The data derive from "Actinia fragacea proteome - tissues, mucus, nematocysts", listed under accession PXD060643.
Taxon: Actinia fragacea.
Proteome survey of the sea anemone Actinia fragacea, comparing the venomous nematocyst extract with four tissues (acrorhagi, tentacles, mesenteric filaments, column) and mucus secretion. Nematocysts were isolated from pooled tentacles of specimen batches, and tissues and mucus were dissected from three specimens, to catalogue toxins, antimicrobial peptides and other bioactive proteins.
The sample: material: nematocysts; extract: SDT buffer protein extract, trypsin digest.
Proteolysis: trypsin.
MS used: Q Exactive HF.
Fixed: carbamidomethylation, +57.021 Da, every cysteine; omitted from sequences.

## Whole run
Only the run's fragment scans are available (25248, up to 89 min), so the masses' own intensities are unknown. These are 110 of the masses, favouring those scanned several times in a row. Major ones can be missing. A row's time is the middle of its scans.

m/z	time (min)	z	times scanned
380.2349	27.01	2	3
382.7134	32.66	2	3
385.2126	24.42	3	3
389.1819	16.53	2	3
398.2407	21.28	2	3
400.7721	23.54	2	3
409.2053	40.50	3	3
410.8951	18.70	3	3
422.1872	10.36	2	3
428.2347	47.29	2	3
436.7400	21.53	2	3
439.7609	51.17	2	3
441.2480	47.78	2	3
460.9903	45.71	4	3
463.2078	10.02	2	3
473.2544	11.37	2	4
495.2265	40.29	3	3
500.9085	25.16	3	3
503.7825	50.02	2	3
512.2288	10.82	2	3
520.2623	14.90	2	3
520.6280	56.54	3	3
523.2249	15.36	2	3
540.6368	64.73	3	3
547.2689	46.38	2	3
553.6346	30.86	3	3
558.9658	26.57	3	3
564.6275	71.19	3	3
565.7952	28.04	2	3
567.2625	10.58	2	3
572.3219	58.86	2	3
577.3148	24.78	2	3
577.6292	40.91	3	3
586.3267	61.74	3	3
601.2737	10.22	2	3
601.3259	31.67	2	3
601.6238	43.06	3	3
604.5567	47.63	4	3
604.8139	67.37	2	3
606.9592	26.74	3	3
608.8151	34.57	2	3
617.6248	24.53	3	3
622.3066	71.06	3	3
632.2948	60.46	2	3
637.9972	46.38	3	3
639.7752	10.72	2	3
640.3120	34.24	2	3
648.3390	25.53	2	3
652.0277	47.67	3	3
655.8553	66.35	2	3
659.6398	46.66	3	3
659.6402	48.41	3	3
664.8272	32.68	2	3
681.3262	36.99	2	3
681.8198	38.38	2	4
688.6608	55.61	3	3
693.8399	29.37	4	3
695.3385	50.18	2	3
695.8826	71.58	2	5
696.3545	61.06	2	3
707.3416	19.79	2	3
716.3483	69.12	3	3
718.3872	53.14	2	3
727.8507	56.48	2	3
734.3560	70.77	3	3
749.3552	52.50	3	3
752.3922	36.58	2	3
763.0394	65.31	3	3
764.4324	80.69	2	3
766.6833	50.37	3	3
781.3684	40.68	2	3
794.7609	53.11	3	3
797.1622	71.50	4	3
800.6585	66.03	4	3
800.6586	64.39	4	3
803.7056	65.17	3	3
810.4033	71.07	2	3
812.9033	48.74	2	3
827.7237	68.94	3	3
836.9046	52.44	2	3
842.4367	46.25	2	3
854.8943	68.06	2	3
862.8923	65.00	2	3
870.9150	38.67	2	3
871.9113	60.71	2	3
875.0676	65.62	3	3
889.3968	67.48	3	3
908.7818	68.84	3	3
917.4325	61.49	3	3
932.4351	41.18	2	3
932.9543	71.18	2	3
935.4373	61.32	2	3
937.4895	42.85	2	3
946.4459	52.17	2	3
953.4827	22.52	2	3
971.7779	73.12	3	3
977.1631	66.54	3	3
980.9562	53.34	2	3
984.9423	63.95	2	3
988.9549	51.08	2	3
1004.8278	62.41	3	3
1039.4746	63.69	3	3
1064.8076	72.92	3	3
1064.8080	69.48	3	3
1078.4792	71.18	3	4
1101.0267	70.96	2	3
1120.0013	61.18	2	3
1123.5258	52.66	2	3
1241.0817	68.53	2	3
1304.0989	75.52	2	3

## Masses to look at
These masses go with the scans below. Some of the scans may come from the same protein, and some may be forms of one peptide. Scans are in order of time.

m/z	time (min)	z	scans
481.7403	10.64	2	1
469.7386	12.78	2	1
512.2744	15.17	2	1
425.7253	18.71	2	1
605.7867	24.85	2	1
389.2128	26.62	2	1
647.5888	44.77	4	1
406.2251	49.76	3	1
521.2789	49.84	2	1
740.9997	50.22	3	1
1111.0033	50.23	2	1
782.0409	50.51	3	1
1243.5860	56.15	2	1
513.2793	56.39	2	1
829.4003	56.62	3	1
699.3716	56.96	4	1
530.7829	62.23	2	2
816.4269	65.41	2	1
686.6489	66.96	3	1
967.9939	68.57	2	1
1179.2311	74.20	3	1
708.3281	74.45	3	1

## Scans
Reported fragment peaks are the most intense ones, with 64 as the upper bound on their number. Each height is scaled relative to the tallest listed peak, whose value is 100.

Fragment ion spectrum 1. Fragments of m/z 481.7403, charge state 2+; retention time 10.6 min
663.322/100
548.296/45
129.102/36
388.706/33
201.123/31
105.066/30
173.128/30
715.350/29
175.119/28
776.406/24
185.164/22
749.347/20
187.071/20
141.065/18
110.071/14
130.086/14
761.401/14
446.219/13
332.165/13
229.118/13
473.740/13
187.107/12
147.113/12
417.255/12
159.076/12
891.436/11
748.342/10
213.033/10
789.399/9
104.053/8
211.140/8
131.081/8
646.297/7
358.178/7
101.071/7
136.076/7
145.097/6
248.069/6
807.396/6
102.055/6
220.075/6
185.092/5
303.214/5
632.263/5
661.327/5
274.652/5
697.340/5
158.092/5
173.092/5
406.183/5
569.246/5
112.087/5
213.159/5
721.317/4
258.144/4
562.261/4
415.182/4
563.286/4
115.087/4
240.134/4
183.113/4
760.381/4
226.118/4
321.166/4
Peptide call: ADIDMNKR
Confidence: 0.99
Identified fragments:
| m/z | ion |
|---|---|
| 663.322 | y5 |
| 548.296 | y4 |
| 388.706 | y6²⁺ |
| 201.123 | DI-CO internal |
| 175.119 | y1 |
| 776.406 | y6 |
| 187.071 | b2 |
| 446.219 | y7²⁺ |
| 332.165 | y5²⁺ |
| 229.118 | DI internal |
| 417.255 | y3 |
| 159.076 | a2 |
| 891.436 | y7 |
| 104.053 | Imm-M |
| 646.297 | y5-NH3 |
| 303.214 | y2 |
| 274.652 | y4²⁺ |
| 158.092 | y1-NH3 |
| 112.087 | Imm-R-NH3 |
| 415.182 | b4 |

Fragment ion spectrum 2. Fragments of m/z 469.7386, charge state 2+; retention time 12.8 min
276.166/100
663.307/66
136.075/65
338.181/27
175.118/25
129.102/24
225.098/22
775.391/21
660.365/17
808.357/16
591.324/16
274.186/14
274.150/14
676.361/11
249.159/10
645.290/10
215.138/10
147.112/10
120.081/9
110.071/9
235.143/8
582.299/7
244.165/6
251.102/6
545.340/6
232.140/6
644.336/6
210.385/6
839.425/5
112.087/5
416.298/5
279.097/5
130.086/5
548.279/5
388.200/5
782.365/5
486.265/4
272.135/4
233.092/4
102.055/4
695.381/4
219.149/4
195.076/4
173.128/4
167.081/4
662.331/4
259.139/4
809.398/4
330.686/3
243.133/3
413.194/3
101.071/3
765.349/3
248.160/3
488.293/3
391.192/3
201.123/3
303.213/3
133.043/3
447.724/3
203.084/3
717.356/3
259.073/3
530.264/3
Peptide call: IYDRDTR
Confidence: 0.99
Identified fragments:
| m/z | ion |
|---|---|
| 276.166 | y2 |
| 663.307 | b5 |
| 136.075 | Imm-Y |
| 175.118 | y1 |
| 808.357 | y6-NH3 |
| 274.150 | y4²⁺ |
| 249.159 | a2 |
| 251.102 | YD-CO internal |
| 112.087 | Imm-R-NH3 |
| 279.097 | YD internal |
| 548.279 | b4 |
| 272.135 | DR internal |
| 413.194 | y6²⁺ |
| 391.192 | y3 |

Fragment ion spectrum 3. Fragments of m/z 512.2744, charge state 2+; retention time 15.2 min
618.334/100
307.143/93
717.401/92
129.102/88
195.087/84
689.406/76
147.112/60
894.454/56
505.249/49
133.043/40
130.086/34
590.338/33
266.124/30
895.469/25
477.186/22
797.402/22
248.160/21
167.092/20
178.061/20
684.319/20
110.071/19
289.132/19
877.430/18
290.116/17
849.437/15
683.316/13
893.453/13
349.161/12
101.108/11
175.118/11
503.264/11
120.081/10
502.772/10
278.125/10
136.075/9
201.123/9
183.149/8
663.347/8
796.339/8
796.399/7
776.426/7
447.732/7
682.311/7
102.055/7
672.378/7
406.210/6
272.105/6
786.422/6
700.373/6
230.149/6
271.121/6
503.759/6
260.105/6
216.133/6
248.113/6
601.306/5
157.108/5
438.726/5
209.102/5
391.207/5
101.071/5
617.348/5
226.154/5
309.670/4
Peptide call: RYANLVCK
Confidence: 0.99
Identified fragments:
| m/z | ion |
|---|---|
| 618.334 | b5 |
| 307.143 | y2 |
| 717.401 | b6 |
| 129.102 | y1-H2O |
| 689.406 | a6 |
| 147.112 | y1 |
| 505.249 | b4 |
| 133.043 | Imm-C(cam) |
| 130.086 | y1-NH3 |
| 590.338 | a5 |
| 289.132 | y2-H2O |
| 877.430 | b7 |
| 290.116 | y2-NH3 |
| 849.437 | a7 |
| 101.108 | Imm-K |
| 503.264 | prec-H2O²⁺ |
| 136.075 | Imm-Y |
| 406.210 | y3 |
| 700.373 | b6-NH3 |
| 503.759 | prec-NH3²⁺ |
| 601.306 | b5-NH3 |
| 391.207 | b3 |
| 309.670 | b5²⁺ |

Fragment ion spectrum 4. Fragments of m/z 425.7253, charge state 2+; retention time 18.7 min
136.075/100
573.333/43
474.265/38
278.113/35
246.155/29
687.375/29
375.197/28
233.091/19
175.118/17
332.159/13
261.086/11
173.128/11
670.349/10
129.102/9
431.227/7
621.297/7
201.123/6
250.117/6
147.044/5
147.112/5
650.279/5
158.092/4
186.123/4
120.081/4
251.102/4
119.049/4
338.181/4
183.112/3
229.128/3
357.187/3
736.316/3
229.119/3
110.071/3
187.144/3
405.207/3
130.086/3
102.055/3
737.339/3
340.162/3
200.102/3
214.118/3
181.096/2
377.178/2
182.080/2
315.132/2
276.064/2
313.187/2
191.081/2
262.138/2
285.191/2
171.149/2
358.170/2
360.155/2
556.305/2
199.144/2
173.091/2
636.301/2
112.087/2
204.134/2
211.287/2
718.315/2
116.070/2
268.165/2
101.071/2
Peptide call: YNVVEAR
Confidence: 0.99
Identified fragments:
| m/z | ion |
|---|---|
| 136.075 | Imm-Y |
| 573.333 | y5 |
| 474.265 | y4 |
| 278.113 | b2 |
| 246.155 | y2 |
| 687.375 | y6 |
| 375.197 | y3 |
| 175.118 | y1 |
| 261.086 | b2-NH3 |
| 670.349 | y6-NH3 |
| 201.123 | VE-CO internal |
| 250.117 | a2 |
| 158.092 | y1-NH3 |
| 186.123 | NV-CO internal |
| 229.128 | y2-NH3 |
| 357.187 | y3-H2O |
| 229.119 | VE internal |
| 102.055 | Imm-E |
| 214.118 | NV internal |
| 377.178 | b3 |
| 313.187 | NVV internal |
| 171.149 | VV-CO internal |
| 358.170 | y3-NH3 |
| 360.155 | b3-NH3 |
| 556.305 | y5-NH3 |
| 199.144 | VV internal |
| 112.087 | Imm-R-NH3 |

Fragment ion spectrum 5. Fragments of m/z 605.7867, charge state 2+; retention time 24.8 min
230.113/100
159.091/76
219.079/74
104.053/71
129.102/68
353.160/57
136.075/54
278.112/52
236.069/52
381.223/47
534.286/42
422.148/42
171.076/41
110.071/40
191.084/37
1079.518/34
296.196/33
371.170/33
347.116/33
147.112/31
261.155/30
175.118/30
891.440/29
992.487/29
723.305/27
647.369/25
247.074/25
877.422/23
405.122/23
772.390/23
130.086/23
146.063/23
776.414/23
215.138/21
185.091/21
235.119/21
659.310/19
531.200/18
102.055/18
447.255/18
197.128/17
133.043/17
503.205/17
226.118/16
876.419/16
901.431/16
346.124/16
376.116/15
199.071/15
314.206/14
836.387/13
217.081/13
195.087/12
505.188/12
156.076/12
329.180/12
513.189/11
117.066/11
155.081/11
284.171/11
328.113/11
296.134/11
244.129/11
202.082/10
Peptide call: MSTDEISSVNK
Confidence: 0.99
Identified fragments:
| m/z | ion |
|---|---|
| 219.079 | b2 |
| 104.053 | Imm-M |
| 129.102 | y1-H2O |
| 534.286 | y5 |
| 191.084 | a2 |
| 1079.518 | y10 |
| 147.112 | y1 |
| 261.155 | y2 |
| 891.440 | y8 |
| 992.487 | y9 |
| 647.369 | y6 |
| 130.086 | y1-NH3 |
| 776.414 | y7 |
| 102.055 | Imm-E |
| 447.255 | y4 |
| 346.124 | TDE internal |
| 328.113 | TDE-H2O internal |
| 244.129 | y2-NH3 |

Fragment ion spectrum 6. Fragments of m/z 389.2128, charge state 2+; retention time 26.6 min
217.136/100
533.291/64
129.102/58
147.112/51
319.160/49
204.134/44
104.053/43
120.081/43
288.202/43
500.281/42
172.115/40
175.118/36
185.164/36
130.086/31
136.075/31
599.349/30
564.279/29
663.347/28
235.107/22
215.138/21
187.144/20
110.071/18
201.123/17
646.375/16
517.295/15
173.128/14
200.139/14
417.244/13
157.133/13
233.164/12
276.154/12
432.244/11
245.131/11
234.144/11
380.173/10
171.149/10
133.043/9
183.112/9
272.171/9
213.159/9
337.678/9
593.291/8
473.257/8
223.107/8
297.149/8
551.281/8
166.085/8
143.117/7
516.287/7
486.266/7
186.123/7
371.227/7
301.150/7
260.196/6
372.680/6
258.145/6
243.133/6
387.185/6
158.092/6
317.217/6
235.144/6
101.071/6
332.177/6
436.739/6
Peptide call: MITIDGK
Confidence: 0.98
Identified fragments:
| m/z | ion |
|---|---|
| 217.136 | a2 |
| 533.291 | y5 |
| 129.102 | y1-H2O |
| 147.112 | y1 |
| 319.160 | y3 |
| 204.134 | y2 |
| 104.053 | Imm-M |
| 130.086 | y1-NH3 |
| 646.375 | y6 |
| 432.244 | y4 |
| 245.131 | b2 |
| 186.123 | y2-H2O |
| 301.150 | y3-H2O |
| 258.145 | y5-H2O²⁺ |
| 387.185 | TIDG internal |

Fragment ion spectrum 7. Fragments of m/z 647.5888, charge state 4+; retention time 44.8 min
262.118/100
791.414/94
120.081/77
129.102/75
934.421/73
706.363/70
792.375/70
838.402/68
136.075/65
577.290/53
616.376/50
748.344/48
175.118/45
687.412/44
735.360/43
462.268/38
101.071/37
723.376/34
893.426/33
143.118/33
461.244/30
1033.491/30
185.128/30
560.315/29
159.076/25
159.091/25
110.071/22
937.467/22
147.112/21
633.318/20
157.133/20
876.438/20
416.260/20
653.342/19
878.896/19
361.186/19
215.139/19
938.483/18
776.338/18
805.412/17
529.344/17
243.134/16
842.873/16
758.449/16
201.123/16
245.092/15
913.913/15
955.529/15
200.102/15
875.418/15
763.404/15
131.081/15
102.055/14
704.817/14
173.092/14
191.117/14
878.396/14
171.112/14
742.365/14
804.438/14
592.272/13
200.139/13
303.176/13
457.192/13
Peptide call: KVTNVIYHPTEEIGITGSADSSIR
Confidence: 0.90
Identified fragments:
| m/z | ion |
|---|---|
| 791.414 | b14²⁺ |
| 706.363 | b12²⁺ |
| 792.375 | y8 |
| 136.075 | Imm-Y |
| 577.290 | y5 |
| 175.118 | y1 |
| 735.360 | y7 |
| 462.268 | y4 |
| 893.426 | y9 |
| 110.071 | Imm-H |
| 633.318 | b11-NH3²⁺ |
| 876.438 | y17-H2O²⁺ |
| 653.342 | y13²⁺ |
| 955.529 | b8 |
| 875.418 | y9-H2O |
| 102.055 | Imm-E |
| 457.192 | PTEE internal |
Apparently also in the isolation window: FNVWDTAGQEK (2+, m/z 647.81): y1 147.112, b2 262.118, b3 361.186, y7 748.344, y8 934.421, y9 1033.491

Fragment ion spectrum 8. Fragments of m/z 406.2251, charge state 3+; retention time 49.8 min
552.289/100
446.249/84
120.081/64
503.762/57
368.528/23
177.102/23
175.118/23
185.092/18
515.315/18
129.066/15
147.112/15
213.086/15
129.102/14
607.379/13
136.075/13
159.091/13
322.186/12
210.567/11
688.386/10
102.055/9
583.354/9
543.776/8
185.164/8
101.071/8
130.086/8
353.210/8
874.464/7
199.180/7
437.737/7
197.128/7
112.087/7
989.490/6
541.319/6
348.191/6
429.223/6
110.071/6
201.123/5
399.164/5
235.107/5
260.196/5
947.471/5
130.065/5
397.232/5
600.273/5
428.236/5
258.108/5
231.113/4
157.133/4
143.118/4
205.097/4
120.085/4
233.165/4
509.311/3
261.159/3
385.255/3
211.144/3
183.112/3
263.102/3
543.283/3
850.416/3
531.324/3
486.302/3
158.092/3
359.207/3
Peptide call: IPDWFLNRR
Confidence: 0.99
Identified fragments:
| m/z | ion |
|---|---|
| 552.289 | y8²⁺ |
| 446.249 | y6²⁺ |
| 120.081 | Imm-F |
| 503.762 | y7²⁺ |
| 368.528 | y8³⁺ |
| 175.118 | y1 |
| 185.092 | PD-CO internal |
| 213.086 | PD internal |
| 159.091 | Imm-W |
| 688.386 | y5-NH3 |
| 543.776 | y8-NH3²⁺ |
| 353.210 | y5²⁺ |
| 874.464 | y6-NH3 |
| 437.737 | y6-NH3²⁺ |
| 112.087 | Imm-R-NH3 |
| 989.490 | y7-NH3 |
| 541.319 | y4-NH3 |
| 399.164 | PDW internal |
| 428.236 | y3-NH3 |
| 233.165 | FL-CO internal |
| 261.159 | FL internal |
| 211.144 | b2 |
| 543.283 | y8-H2O²⁺ |
| 158.092 | y1-NH3 |

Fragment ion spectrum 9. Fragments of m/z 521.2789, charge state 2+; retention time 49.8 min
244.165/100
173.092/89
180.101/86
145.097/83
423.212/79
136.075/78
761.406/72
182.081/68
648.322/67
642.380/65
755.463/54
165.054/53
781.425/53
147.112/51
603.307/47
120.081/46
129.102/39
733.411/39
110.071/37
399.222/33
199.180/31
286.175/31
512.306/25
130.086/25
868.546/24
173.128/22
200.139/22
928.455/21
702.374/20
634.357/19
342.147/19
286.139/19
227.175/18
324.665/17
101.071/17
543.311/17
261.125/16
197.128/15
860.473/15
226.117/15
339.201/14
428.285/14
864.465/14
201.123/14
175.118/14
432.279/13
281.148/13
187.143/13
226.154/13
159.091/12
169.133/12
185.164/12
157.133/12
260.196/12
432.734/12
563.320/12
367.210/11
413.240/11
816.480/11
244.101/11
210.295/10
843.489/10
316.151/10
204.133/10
Peptide call: IM[Oxidation]FAMTAIK
Confidence: 0.90
Identified fragments:
| m/z | ion |
|---|---|
| 781.425 | y7 |
| 147.112 | y1 |
| 120.081 | Imm-F |
| 129.102 | y1-H2O |
| 130.086 | y1-NH3 |
| 928.455 | y8 |
| 634.357 | y6 |
| 261.125 | b2 |
| 197.128 | b2-CH4SO |
| 864.465 | y8-CH4SO |
| 432.279 | y4 |
| 260.196 | y2 |
| 563.320 | y5 |

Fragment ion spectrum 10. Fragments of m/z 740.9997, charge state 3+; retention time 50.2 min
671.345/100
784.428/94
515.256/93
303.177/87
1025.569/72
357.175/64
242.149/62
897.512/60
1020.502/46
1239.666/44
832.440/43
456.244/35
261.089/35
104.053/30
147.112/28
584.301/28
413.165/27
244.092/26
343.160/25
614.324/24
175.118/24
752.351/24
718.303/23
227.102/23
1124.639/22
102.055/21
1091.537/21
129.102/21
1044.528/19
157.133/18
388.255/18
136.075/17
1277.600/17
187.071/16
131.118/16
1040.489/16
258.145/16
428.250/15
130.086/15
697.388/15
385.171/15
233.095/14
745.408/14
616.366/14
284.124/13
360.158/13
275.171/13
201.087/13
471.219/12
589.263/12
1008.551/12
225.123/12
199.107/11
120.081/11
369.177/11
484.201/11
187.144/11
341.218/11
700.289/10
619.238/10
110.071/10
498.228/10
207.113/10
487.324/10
Peptide call: MEVSAAEPEGEAGMSEEVLQK
Confidence: 0.90
Identified fragments:
| m/z | ion |
|---|---|
| 1020.502 | y9 |
| 832.440 | y7 |
| 261.089 | b2 |
| 104.053 | Imm-M |
| 147.112 | y1 |
| 413.165 | EPEG internal |
| 752.351 | y14²⁺ |
| 718.303 | b7 |
| 102.055 | Imm-E |
| 1091.537 | y10 |
| 129.102 | y1-H2O |
| 388.255 | y3 |
| 1277.600 | y12 |
| 258.145 | y2-NH3 |
| 130.086 | y1-NH3 |
| 233.095 | a2 |
| 745.408 | y6 |
| 616.366 | y5 |
| 284.124 | PEG internal |
| 360.158 | b3 |
| 275.171 | y2 |
| 589.263 | b6 |
| 369.177 | AAEP internal |
| 484.201 | PEGEA internal |
| 341.218 | VLQ internal |
| 700.289 | b7-H2O |
| 487.324 | y4 |

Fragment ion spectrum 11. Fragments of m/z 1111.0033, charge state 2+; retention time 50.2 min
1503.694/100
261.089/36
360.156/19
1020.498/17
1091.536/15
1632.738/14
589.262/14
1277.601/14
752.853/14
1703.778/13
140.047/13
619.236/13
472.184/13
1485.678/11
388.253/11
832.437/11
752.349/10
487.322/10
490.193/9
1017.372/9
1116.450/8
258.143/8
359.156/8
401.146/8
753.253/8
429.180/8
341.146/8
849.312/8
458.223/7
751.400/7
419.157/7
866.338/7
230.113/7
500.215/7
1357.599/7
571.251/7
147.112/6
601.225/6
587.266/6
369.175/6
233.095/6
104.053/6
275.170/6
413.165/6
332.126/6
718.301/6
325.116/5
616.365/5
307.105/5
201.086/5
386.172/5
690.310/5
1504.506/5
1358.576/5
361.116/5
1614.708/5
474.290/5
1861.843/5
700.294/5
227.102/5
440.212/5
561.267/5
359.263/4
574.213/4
The same neutral mass as scan 10, at another charge and at about the same time. Shared peaks include scan 10's y3, y4, y5, y7, y9, y10, y12 and y14²⁺.
Peptide call: MEVSAAEPEGEAGMSEEVLQK
Confidence: 0.99
Identified fragments:
| m/z | ion |
|---|---|
| 1503.694 | y14 |
| 261.089 | b2 |
| 360.156 | b3 |
| 1020.498 | y9 |
| 1091.536 | y10 |
| 1632.738 | y15 |
| 589.262 | b6 |
| 1277.601 | y12 |
| 752.853 | y14²⁺ isotope |
| 1703.778 | y16 |
| 1485.678 | y14-H2O |
| 388.253 | y3 |
| 832.437 | y7 |
| 752.349 | y14²⁺ |
| 487.322 | y4 |
| 258.143 | y2-NH3 |
| 359.156 | SAAE internal |
| 429.180 | b4-H2O |
| 230.113 | SAA internal |
| 500.215 | b5-H2O |
| 571.251 | b6-H2O |
| 147.112 | y1 |
| 369.175 | AAEP internal |
| 233.095 | a2 |
| 104.053 | Imm-M |
| 275.170 | y2 |
| 413.165 | EPEG internal |
| 718.301 | b7 |
| 616.365 | y5 |
| 201.086 | AE internal |
| 690.310 | a7 |
| 1861.843 | y18 |
| 700.294 | b7-H2O |
| 227.102 | EP internal |
| 561.267 | a6 |

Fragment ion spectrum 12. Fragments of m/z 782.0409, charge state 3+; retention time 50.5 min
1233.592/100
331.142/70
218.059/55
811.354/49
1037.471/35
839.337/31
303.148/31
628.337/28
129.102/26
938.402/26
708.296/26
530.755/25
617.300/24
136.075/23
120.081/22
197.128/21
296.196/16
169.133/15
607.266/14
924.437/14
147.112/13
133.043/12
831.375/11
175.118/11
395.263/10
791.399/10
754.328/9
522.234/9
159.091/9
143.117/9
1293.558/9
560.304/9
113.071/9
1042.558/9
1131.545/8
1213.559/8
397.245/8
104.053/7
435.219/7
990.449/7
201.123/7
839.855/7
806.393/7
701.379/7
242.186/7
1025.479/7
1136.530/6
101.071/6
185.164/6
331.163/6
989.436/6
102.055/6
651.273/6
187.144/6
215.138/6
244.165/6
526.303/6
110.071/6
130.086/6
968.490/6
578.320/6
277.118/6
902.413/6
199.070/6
Peptide call: KADVSSLMGNGASTTIGFGDSSNK
Confidence: 0.90
Identified fragments:
| m/z | ion |
|---|---|
| 811.354 | y8 |
| 129.102 | y1-H2O |
| 530.755 | b11²⁺ |
| 120.081 | Imm-F |
| 607.266 | y6 |
| 924.437 | y9 |
| 147.112 | y1 |
| 754.328 | y7 |
| 1131.545 | b12 |
| 1213.559 | y12 |
| 104.053 | Imm-M |
| 435.219 | y4 |
| 990.449 | b21-NH3²⁺ |
| 701.379 | b7 |
| 1025.479 | y10 |
| 331.163 | y3-NH3 |
| 130.086 | y1-NH3 |

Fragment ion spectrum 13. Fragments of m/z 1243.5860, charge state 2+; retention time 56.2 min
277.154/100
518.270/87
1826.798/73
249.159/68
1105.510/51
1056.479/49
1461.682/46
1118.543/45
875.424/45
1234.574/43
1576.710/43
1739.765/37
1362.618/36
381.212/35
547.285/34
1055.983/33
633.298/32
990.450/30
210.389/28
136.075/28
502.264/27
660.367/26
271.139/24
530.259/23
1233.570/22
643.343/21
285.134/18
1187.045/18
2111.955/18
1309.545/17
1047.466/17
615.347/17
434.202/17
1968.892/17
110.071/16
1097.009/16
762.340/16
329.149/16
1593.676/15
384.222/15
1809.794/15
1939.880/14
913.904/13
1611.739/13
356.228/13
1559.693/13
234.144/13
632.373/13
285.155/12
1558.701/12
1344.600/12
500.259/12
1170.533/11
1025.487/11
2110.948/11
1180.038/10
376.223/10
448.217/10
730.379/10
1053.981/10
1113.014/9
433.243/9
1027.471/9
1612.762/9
Peptide call: IYVGNLSYDVEDKDLEDHFSK
Confidence: 0.99
Identified fragments:
| m/z | ion |
|---|---|
| 277.154 | b2 |
| 518.270 | y4 |
| 1826.798 | y15 |
| 249.159 | a2 |
| 1105.510 | y19²⁺ |
| 1056.479 | y18²⁺ isotope |
| 1461.682 | y12 |
| 1118.543 | y9 |
| 875.424 | y7 |
| 1234.574 | prec-H2O²⁺ |
| 1576.710 | y13 |
| 1739.765 | y14 |
| 1362.618 | y11 |
| 381.212 | y3 |
| 547.285 | b5 |
| 1055.983 | y18²⁺ |
| 633.298 | y5 |
| 990.450 | y8 |
| 136.075 | Imm-Y |
| 660.367 | b6 |
| 271.139 | VGN internal |
| 530.259 | b5-NH3 |
| 1233.570 | y10 |
| 643.343 | b6-NH3 |
| 285.134 | HF internal |
| 1187.045 | y20²⁺ |
| 2111.955 | y18 isotope |
| 1047.466 | y18-NH3²⁺ |
| 434.202 | YVGN internal |
| 1968.892 | b17 |
| 110.071 | Imm-H |
| 1097.009 | y19-NH3²⁺ |
| 762.340 | y6 |
| 384.222 | VGNL internal |
| 1939.880 | y16 |
| 913.904 | y15²⁺ |
| 1611.739 | b14 |
| 1559.693 | y13-NH3 |
| 234.144 | y2 |
| 632.373 | a6 |
| 285.155 | GNL internal |
| 1558.701 | y13-H2O |
| 1344.600 | y11-H2O |
| 500.259 | y4-H2O |
| 1170.533 | b20²⁺ |
| 1025.487 | b9 |
| 2110.948 | y18 |
| 376.223 | b3 |
| 730.379 | b7-NH3 |
| 433.243 | b4 |
| 1027.471 | y17²⁺ |

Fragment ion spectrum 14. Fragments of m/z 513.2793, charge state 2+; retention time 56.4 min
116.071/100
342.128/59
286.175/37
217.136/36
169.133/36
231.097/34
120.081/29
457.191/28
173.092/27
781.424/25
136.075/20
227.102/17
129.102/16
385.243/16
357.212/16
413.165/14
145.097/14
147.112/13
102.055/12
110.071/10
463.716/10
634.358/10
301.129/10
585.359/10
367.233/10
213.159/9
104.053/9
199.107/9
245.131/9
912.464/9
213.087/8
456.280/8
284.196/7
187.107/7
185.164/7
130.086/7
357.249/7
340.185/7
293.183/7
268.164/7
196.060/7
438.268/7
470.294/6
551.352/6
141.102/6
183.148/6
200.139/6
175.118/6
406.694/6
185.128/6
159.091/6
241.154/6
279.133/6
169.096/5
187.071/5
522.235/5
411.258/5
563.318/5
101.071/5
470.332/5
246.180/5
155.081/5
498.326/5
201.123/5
Compared with scan 9, this peptide measures about 16.00 Da lighter. Recurring here: scan 9's y1, y5, y6 and y7. Moved by the same mass: scan 9's b2 to 245.131, y8 to 912.464.
Peptide call: IMFAMTAIK
Confidence: 0.99
Identified fragments:
| m/z | ion |
|---|---|
| 217.136 | a2 |
| 120.081 | Imm-F |
| 781.424 | y7 |
| 129.102 | y1-H2O |
| 147.112 | y1 |
| 634.358 | y6 |
| 104.053 | Imm-M |
| 245.131 | b2 |
| 912.464 | y8 |
| 130.086 | y1-NH3 |
| 563.318 | y5 |

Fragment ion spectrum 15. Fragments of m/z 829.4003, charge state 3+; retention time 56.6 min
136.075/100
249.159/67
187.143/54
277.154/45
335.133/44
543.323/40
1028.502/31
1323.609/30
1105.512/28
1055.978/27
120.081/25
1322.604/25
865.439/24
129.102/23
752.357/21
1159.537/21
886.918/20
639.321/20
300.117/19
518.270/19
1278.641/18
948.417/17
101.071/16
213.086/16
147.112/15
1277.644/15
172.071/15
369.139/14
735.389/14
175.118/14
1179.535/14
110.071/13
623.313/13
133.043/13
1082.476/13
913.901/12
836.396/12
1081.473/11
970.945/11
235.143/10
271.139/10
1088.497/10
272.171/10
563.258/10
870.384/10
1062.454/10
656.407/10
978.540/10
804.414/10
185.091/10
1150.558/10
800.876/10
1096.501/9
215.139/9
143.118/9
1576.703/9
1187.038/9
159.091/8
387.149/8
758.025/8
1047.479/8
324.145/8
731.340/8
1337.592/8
Same neutral mass as scan 13, at another charge and at about the same time. Shared peaks include scan 13's b2, y4, y13, y15²⁺, y18²⁺, y19²⁺ and y20²⁺.
Peptide call: IYVGNLSYDVEDKDLEDHFSK
Confidence: 0.90
Identified fragments:
| m/z | ion |
|---|---|
| 136.075 | Imm-Y |
| 249.159 | a2 |
| 277.154 | b2 |
| 1105.512 | y19²⁺ |
| 1055.978 | y18²⁺ |
| 120.081 | Imm-F |
| 129.102 | y1-H2O |
| 518.270 | y4 |
| 147.112 | y1 |
| 110.071 | Imm-H |
| 913.901 | y15²⁺ |
| 271.139 | VGN internal |
| 870.384 | y14²⁺ |
| 1096.501 | y19-H2O²⁺ |
| 1576.703 | y13 |
| 1187.038 | y20²⁺ |
| 731.340 | y12²⁺ |

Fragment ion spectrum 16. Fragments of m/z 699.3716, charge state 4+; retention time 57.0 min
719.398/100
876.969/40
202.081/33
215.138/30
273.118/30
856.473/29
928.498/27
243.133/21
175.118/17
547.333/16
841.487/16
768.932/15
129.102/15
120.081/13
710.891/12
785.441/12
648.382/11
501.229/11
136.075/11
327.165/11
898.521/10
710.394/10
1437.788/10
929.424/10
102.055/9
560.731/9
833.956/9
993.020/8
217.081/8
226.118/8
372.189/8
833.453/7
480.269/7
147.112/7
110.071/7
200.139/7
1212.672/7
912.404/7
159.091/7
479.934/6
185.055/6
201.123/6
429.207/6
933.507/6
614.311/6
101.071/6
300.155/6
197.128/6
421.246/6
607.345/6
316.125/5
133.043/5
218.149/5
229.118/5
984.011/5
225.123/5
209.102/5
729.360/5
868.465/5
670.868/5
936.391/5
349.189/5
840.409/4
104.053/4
Peptide call: not identified

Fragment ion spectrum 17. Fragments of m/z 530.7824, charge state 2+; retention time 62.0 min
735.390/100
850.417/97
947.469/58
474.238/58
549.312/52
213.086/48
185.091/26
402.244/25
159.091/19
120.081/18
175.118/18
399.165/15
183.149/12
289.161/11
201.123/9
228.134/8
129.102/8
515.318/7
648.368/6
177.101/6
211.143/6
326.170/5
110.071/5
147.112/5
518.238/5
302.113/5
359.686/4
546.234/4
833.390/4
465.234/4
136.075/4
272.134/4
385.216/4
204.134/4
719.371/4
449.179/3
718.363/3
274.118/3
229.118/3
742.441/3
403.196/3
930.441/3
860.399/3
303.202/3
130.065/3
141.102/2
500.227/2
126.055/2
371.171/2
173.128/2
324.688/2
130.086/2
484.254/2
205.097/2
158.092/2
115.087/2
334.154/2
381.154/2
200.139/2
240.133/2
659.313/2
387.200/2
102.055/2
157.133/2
Against scan 8, this peptide measures about 156.10 Da lighter. Recurring here: that scan's b2 and y1. Moved by the same mass, divided by the ion's charge: that scan's y8²⁺ to 474.238 (y7²⁺ here).
Peptide call: IPDWFLNR
Confidence: 0.99
Identified fragments:
| m/z | ion |
|---|---|
| 735.390 | y5 |
| 850.417 | y6 |
| 947.469 | y7 |
| 474.238 | y7²⁺ |
| 549.312 | y4 |
| 213.086 | PD internal |
| 185.091 | PD-CO internal |
| 402.244 | y3 |
| 159.091 | Imm-W |
| 120.081 | Imm-F |
| 175.118 | y1 |
| 399.165 | PDW internal |
| 183.149 | a2 |
| 289.161 | y2 |
| 228.134 | LN internal |
| 211.143 | b2 |
| 326.170 | b3 |
| 302.113 | DW internal |
| 359.686 | y5-NH3²⁺ |
| 546.234 | PDWF internal |
| 833.390 | y6-NH3 |
| 465.234 | y7-H2O²⁺ |
| 272.134 | y2-NH3 |
| 385.216 | y3-NH3 |
| 449.179 | DWF internal |
| 718.363 | y5-NH3 |
| 274.118 | DW-CO internal |
| 930.441 | y7-NH3 |
| 158.092 | y1-NH3 |
| 334.154 | WF internal |
| 200.139 | LN-CO internal |
| 659.313 | b5 |

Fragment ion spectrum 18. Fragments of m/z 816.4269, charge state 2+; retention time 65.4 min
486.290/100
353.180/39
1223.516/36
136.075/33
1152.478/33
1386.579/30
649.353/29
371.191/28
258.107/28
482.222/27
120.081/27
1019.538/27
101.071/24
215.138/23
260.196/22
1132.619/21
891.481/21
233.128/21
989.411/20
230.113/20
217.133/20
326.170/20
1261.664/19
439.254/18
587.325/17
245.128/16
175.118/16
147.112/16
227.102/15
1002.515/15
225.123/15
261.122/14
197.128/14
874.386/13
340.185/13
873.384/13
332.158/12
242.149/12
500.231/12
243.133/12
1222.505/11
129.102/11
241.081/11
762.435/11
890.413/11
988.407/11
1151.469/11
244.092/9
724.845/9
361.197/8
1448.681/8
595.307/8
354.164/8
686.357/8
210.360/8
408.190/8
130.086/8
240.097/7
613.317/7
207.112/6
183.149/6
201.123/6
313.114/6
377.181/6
Peptide call: ELQELQELYPEIK
Confidence: 0.99
Identified fragments:
| m/z | ion |
|---|---|
| 486.290 | y4 |
| 353.180 | b3-H2O |
| 136.075 | Imm-Y |
| 649.353 | y5 |
| 371.191 | b3 |
| 258.107 | QE internal |
| 482.222 | b4-H2O |
| 1019.538 | y8 |
| 101.071 | Imm-Q |
| 215.138 | a2 |
| 260.196 | y2 |
| 1132.619 | y9 |
| 891.481 | y7 |
| 233.128 | YP-CO internal |
| 230.113 | QE-CO internal |
| 1261.664 | y10 |
| 147.112 | y1 |
| 227.102 | PE internal |
| 1002.515 | y8-NH3 |
| 225.123 | b2-H2O |
| 261.122 | YP internal |
| 340.185 | PEI internal |
| 242.149 | LQ internal |
| 500.231 | b4 |
| 243.133 | b2 |
| 129.102 | y1-H2O |
| 762.435 | y6 |
| 595.307 | b5-H2O |
| 354.164 | b3-NH3 |
| 686.357 | y11-H2O²⁺ |
| 130.086 | y1-NH3 |
| 240.097 | QE-H2O internal |
| 613.317 | b5 |
Apparently also in the isolation window: FPYAYDYYGEWR (2+, m/z 815.35): y1 175.118, b2 245.128, y2 361.197, b3 408.190, y6 873.384, y7 988.407, y8 1151.469, y9 1222.505

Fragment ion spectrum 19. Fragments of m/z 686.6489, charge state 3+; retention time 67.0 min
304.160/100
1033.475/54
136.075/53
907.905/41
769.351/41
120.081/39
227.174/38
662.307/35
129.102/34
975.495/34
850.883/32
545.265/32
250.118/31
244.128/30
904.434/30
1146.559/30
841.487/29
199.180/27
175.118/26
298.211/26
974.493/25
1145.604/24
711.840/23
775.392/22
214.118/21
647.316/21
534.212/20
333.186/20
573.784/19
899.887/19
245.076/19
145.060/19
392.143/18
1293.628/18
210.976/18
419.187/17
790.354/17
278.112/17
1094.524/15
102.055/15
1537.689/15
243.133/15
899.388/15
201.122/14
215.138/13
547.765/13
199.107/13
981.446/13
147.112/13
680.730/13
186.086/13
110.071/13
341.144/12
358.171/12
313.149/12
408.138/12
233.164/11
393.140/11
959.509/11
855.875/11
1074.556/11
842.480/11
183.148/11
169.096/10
Peptide call: SGVNYDEFLEELKDDER
Confidence: 0.99
Identified fragments:
| m/z | ion |
|---|---|
| 304.160 | y2 |
| 1033.475 | y8 |
| 136.075 | Imm-Y |
| 907.905 | y14²⁺ |
| 769.351 | y12²⁺ |
| 120.081 | Imm-F |
| 662.307 | y5 |
| 850.883 | y13²⁺ |
| 250.118 | NY-CO internal |
| 244.128 | b3 |
| 904.434 | y7 |
| 1146.559 | y9 |
| 175.118 | y1 |
| 711.840 | y11²⁺ |
| 775.392 | y6 |
| 214.118 | VN internal |
| 647.316 | y10²⁺ |
| 534.212 | y4 |
| 573.784 | y9²⁺ |
| 899.887 | y14-NH3²⁺ isotope |
| 245.076 | DE internal |
| 145.060 | b2 |
| 392.143 | DEF internal |
| 1293.628 | y10 |
| 419.187 | y3 |
| 278.112 | NY internal |
| 102.055 | Imm-E |
| 1537.689 | y12 |
| 243.133 | LE internal |
| 899.388 | y14-NH3²⁺ |
| 215.138 | LE-CO internal |
| 341.144 | b4-NH3 |
| 358.171 | b4 |
| 408.138 | YDE internal |
| 393.140 | NYD internal |

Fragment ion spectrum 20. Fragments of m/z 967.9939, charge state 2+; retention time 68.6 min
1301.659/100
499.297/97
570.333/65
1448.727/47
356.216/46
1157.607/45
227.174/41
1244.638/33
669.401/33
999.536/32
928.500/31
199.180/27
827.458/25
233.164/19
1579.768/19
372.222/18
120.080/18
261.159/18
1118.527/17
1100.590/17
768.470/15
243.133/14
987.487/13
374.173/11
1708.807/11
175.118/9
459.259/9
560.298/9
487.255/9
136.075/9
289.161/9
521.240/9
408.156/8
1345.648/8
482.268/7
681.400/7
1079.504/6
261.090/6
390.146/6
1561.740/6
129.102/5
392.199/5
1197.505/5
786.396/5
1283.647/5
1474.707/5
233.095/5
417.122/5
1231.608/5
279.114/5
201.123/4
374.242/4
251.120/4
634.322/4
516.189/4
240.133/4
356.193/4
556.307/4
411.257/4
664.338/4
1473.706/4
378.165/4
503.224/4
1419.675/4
Peptide call: FILSGANIMCPGLTSPGAK at M+1
Confidence: 0.55
Alternative assignments: FILSGAN[Deamidated]IMCPGLTSPGAK - 0.20; another sequence or form - 0.25
The extra dalton could be deamidation or an isotope peak.
Identified fragments for the first candidate:
| m/z | ion |
|---|---|
| 827.458 | y9 |
| 233.164 | a2 |
| 372.222 | y4 |
| 120.080 | Imm-F |
| 261.159 | b2 |
| 1118.527 | y11 |
| 987.487 | y10 |
| 560.298 | y6 |
| 1345.648 | y13 |
| 129.102 | y1-H2O |
| 1474.707 | y15 isotope |
| 1231.608 | y12 |
| 201.123 | y2-NH3 |
| 374.242 | b3 |
| 1473.706 | y15 |

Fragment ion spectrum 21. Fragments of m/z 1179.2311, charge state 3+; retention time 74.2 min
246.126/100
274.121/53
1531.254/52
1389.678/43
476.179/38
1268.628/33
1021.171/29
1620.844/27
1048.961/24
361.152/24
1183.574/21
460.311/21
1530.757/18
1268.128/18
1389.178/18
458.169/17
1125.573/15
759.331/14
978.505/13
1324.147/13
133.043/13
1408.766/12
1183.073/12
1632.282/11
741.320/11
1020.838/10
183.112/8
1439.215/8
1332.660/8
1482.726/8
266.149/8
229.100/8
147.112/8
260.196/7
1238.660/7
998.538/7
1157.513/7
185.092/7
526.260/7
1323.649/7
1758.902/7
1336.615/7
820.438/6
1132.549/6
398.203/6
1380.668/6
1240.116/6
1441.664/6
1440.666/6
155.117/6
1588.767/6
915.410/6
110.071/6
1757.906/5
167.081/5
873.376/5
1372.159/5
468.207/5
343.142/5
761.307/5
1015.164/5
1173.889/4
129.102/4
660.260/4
Peptide call: CLSDPSVNQGLTCAQFHPDGLIFGTGTSDSLIK
Confidence: 0.99
Identified fragments:
| m/z | ion |
|---|---|
| 246.126 | a2 |
| 274.121 | b2 |
| 1531.254 | y29²⁺ isotope |
| 1389.678 | y26²⁺ isotope |
| 476.179 | b4 |
| 1268.628 | y24²⁺ isotope |
| 1620.844 | y16 |
| 361.152 | b3 |
| 1183.574 | y22²⁺ isotope |
| 460.311 | y4 |
| 1530.757 | y29²⁺ |
| 1268.128 | y24²⁺ |
| 1389.178 | y26²⁺ |
| 458.169 | b4-H2O |
| 1125.573 | y11 |
| 759.331 | b7 |
| 978.505 | y10 |
| 1324.147 | y25-NH3²⁺ isotope |
| 133.043 | a1 |
| 1408.766 | y14 |
| 1183.073 | y22²⁺ |
| 741.320 | b7-H2O |
| 147.112 | y1 |
| 260.196 | y2 |
| 1238.660 | y12 |
| 185.092 | PS internal |
| 526.260 | PSVNQ internal |
| 1323.649 | y25-NH3²⁺ |
| 1758.902 | y17 isotope |
| 820.438 | y8 |
| 1132.549 | y21²⁺ |
| 398.203 | PSVN internal |
| 1380.668 | y26-NH3²⁺ |
| 110.071 | Imm-H |
| 1757.906 | y17 |
| 167.081 | PS-H2O internal |
| 873.376 | b8 |
| 343.142 | b3-H2O |
| 129.102 | y1-H2O |
| 660.260 | b6 |

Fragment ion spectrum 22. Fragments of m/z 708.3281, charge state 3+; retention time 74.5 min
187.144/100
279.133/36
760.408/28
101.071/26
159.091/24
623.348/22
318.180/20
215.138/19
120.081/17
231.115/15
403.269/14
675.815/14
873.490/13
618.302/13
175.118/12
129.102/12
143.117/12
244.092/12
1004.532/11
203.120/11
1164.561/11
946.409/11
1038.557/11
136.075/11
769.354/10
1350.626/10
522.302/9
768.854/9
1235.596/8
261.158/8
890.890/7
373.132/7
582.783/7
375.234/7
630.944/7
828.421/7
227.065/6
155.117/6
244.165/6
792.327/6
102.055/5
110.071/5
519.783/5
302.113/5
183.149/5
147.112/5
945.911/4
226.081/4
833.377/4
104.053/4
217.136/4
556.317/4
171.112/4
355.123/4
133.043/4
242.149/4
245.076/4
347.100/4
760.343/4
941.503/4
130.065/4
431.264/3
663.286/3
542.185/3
Peptide call: TLQDEWDACMLHTFSLR
Confidence: 0.99
Identified fragments:
| m/z | ion |
|---|---|
| 187.144 | a2 |
| 760.408 | y6 |
| 101.071 | Imm-Q |
| 159.091 | Imm-W |
| 623.348 | y5 |
| 215.138 | b2 |
| 120.081 | Imm-F |
| 675.815 | y11²⁺ |
| 873.490 | y7 |
| 618.302 | y10²⁺ |
| 175.118 | y1 |
| 244.092 | QD internal |
| 1004.532 | y8 |
| 1164.561 | y9 |
| 946.409 | y15-NH3²⁺ |
| 769.354 | y12²⁺ isotope |
| 1350.626 | y11 |
| 522.302 | y4 |
| 768.854 | y12²⁺ |
| 1235.596 | y10 |
| 890.890 | y14²⁺ |
| 373.132 | QDE internal |
| 582.783 | y9²⁺ |
| 375.234 | y3 |
| 227.065 | DE-H2O internal |
| 792.327 | b13-H2O²⁺ |
| 102.055 | Imm-E |
| 110.071 | Imm-H |
| 302.113 | WD internal |
| 945.911 | y15-H2O²⁺ |
| 833.377 | y13²⁺ |
| 104.053 | Imm-M |
| 355.123 | QDE-H2O internal |
| 133.043 | Imm-C(cam) |
| 242.149 | LQ internal |
| 245.076 | DE internal |
| 347.100 | DAC internal |
| 760.343 | y12-NH3²⁺ |

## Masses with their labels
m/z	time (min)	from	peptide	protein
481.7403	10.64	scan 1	ADIDMNKR	Small ribosomal subunit protein uS13 (A0A6P8IFF3)
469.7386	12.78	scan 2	IYDRDTR	Glycine-rich RNA-binding protein-like isoform X1 (A0A6P8I4P7)
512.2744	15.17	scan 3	RYANLVCK	Small ribosomal subunit protein uS13 (A0A6P8IFF3)
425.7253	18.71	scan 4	YNVVEAR	a variant or close relative of Glycine-rich RNA-binding protein-like isoform X1 (A0A6P8I4P7)
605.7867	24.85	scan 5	MSTDEISSVNK	Malignant T-cell-amplified sequence 1-like (A0A6P8IW77)
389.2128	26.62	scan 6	MITIDGK	Ras-related protein Rab-2 (A0A6P8ID22)
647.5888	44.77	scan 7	KVTNVIYHPTEEIGITGSADSSIR	Pre-mRNA-processing factor 19 (A0A6P8JCD1)
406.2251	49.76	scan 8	IPDWFLNRR	Small ribosomal subunit protein uS13 (A0A6P8IFF3)
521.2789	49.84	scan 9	IM[Oxidation]FAMTAIK	Small ribosomal subunit protein uS13 (A0A6P8IFF3)
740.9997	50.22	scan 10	MEVSAAEPEGEAGMSEEVLQK	Pre-mRNA-processing factor 19 (A0A6P8JCD1)
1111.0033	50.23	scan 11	MEVSAAEPEGEAGMSEEVLQK	Pre-mRNA-processing factor 19 (A0A6P8JCD1)
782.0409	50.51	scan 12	KADVSSLMGNGASTTIGFGDSSNK	Histone-binding protein N1/N2-like isoform X1 (A0A6P8HW04)
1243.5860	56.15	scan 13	IYVGNLSYDVEDKDLEDHFSK	Glycine-rich RNA-binding protein-like isoform X1 (A0A6P8I4P7)
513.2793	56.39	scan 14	IMFAMTAIK	Small ribosomal subunit protein uS13 (A0A6P8IFF3)
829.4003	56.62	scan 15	IYVGNLSYDVEDKDLEDHFSK	Glycine-rich RNA-binding protein-like isoform X1 (A0A6P8I4P7)
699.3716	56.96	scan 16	unassigned	-
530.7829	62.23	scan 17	IPDWFLNR	Small ribosomal subunit protein uS13 (A0A6P8IFF3)
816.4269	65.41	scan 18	ELQELQELYPEIK	Histone-binding protein N1/N2-like isoform X1 (A0A6P8HW04)
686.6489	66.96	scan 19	SGVNYDEFLEELKDDER	Coactosin-like protein (A0A6P8HC14)
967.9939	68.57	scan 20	FILSGANIMCPGLTSPGAK at M+1 (uncertain)	Malignant T-cell-amplified sequence 1-like (A0A6P8IW77), if the peptide is right
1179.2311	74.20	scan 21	CLSDPSVNQGLTCAQFHPDGLIFGTGTSDSLIK	Pre-mRNA-processing factor 19 (A0A6P8JCD1)
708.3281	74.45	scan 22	TLQDEWDACMLHTFSLR	Pre-mRNA-processing factor 19 (A0A6P8JCD1)

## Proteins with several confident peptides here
- Scans 1, 3, 8, 9, 14 and 17: 5 peptides of Small ribosomal subunit protein uS13 (LOC116300701, A0A6P8IFF3, Actinia tenebrosa). These scans cover residues 26-34, 39-46, 48-55 and 79-87 of its 154 residues.
- Scans 2, 4, 13 and 15: 3 peptides of Glycine-rich RNA-binding protein-like isoform X1 (LOC116299049, A0A6P8I4P7, Actinia tenebrosa) or of its close relatives.
- Scans 7, 10, 11, 21 and 22: 4 peptides of Pre-mRNA-processing factor 19 (LOC116308026, A0A6P8JCD1, Actinia tenebrosa). These scans cover residues 182-198, 264-284, 375-398 and 453-485 of its 614 residues.
- Scans 12 and 18: 2 peptides of Histone-binding protein N1/N2-like isoform X1 (LOC116293519, A0A6P8HW04, Actinia tenebrosa). These scans cover residues 424-436 and 452-475 of its 550 residues.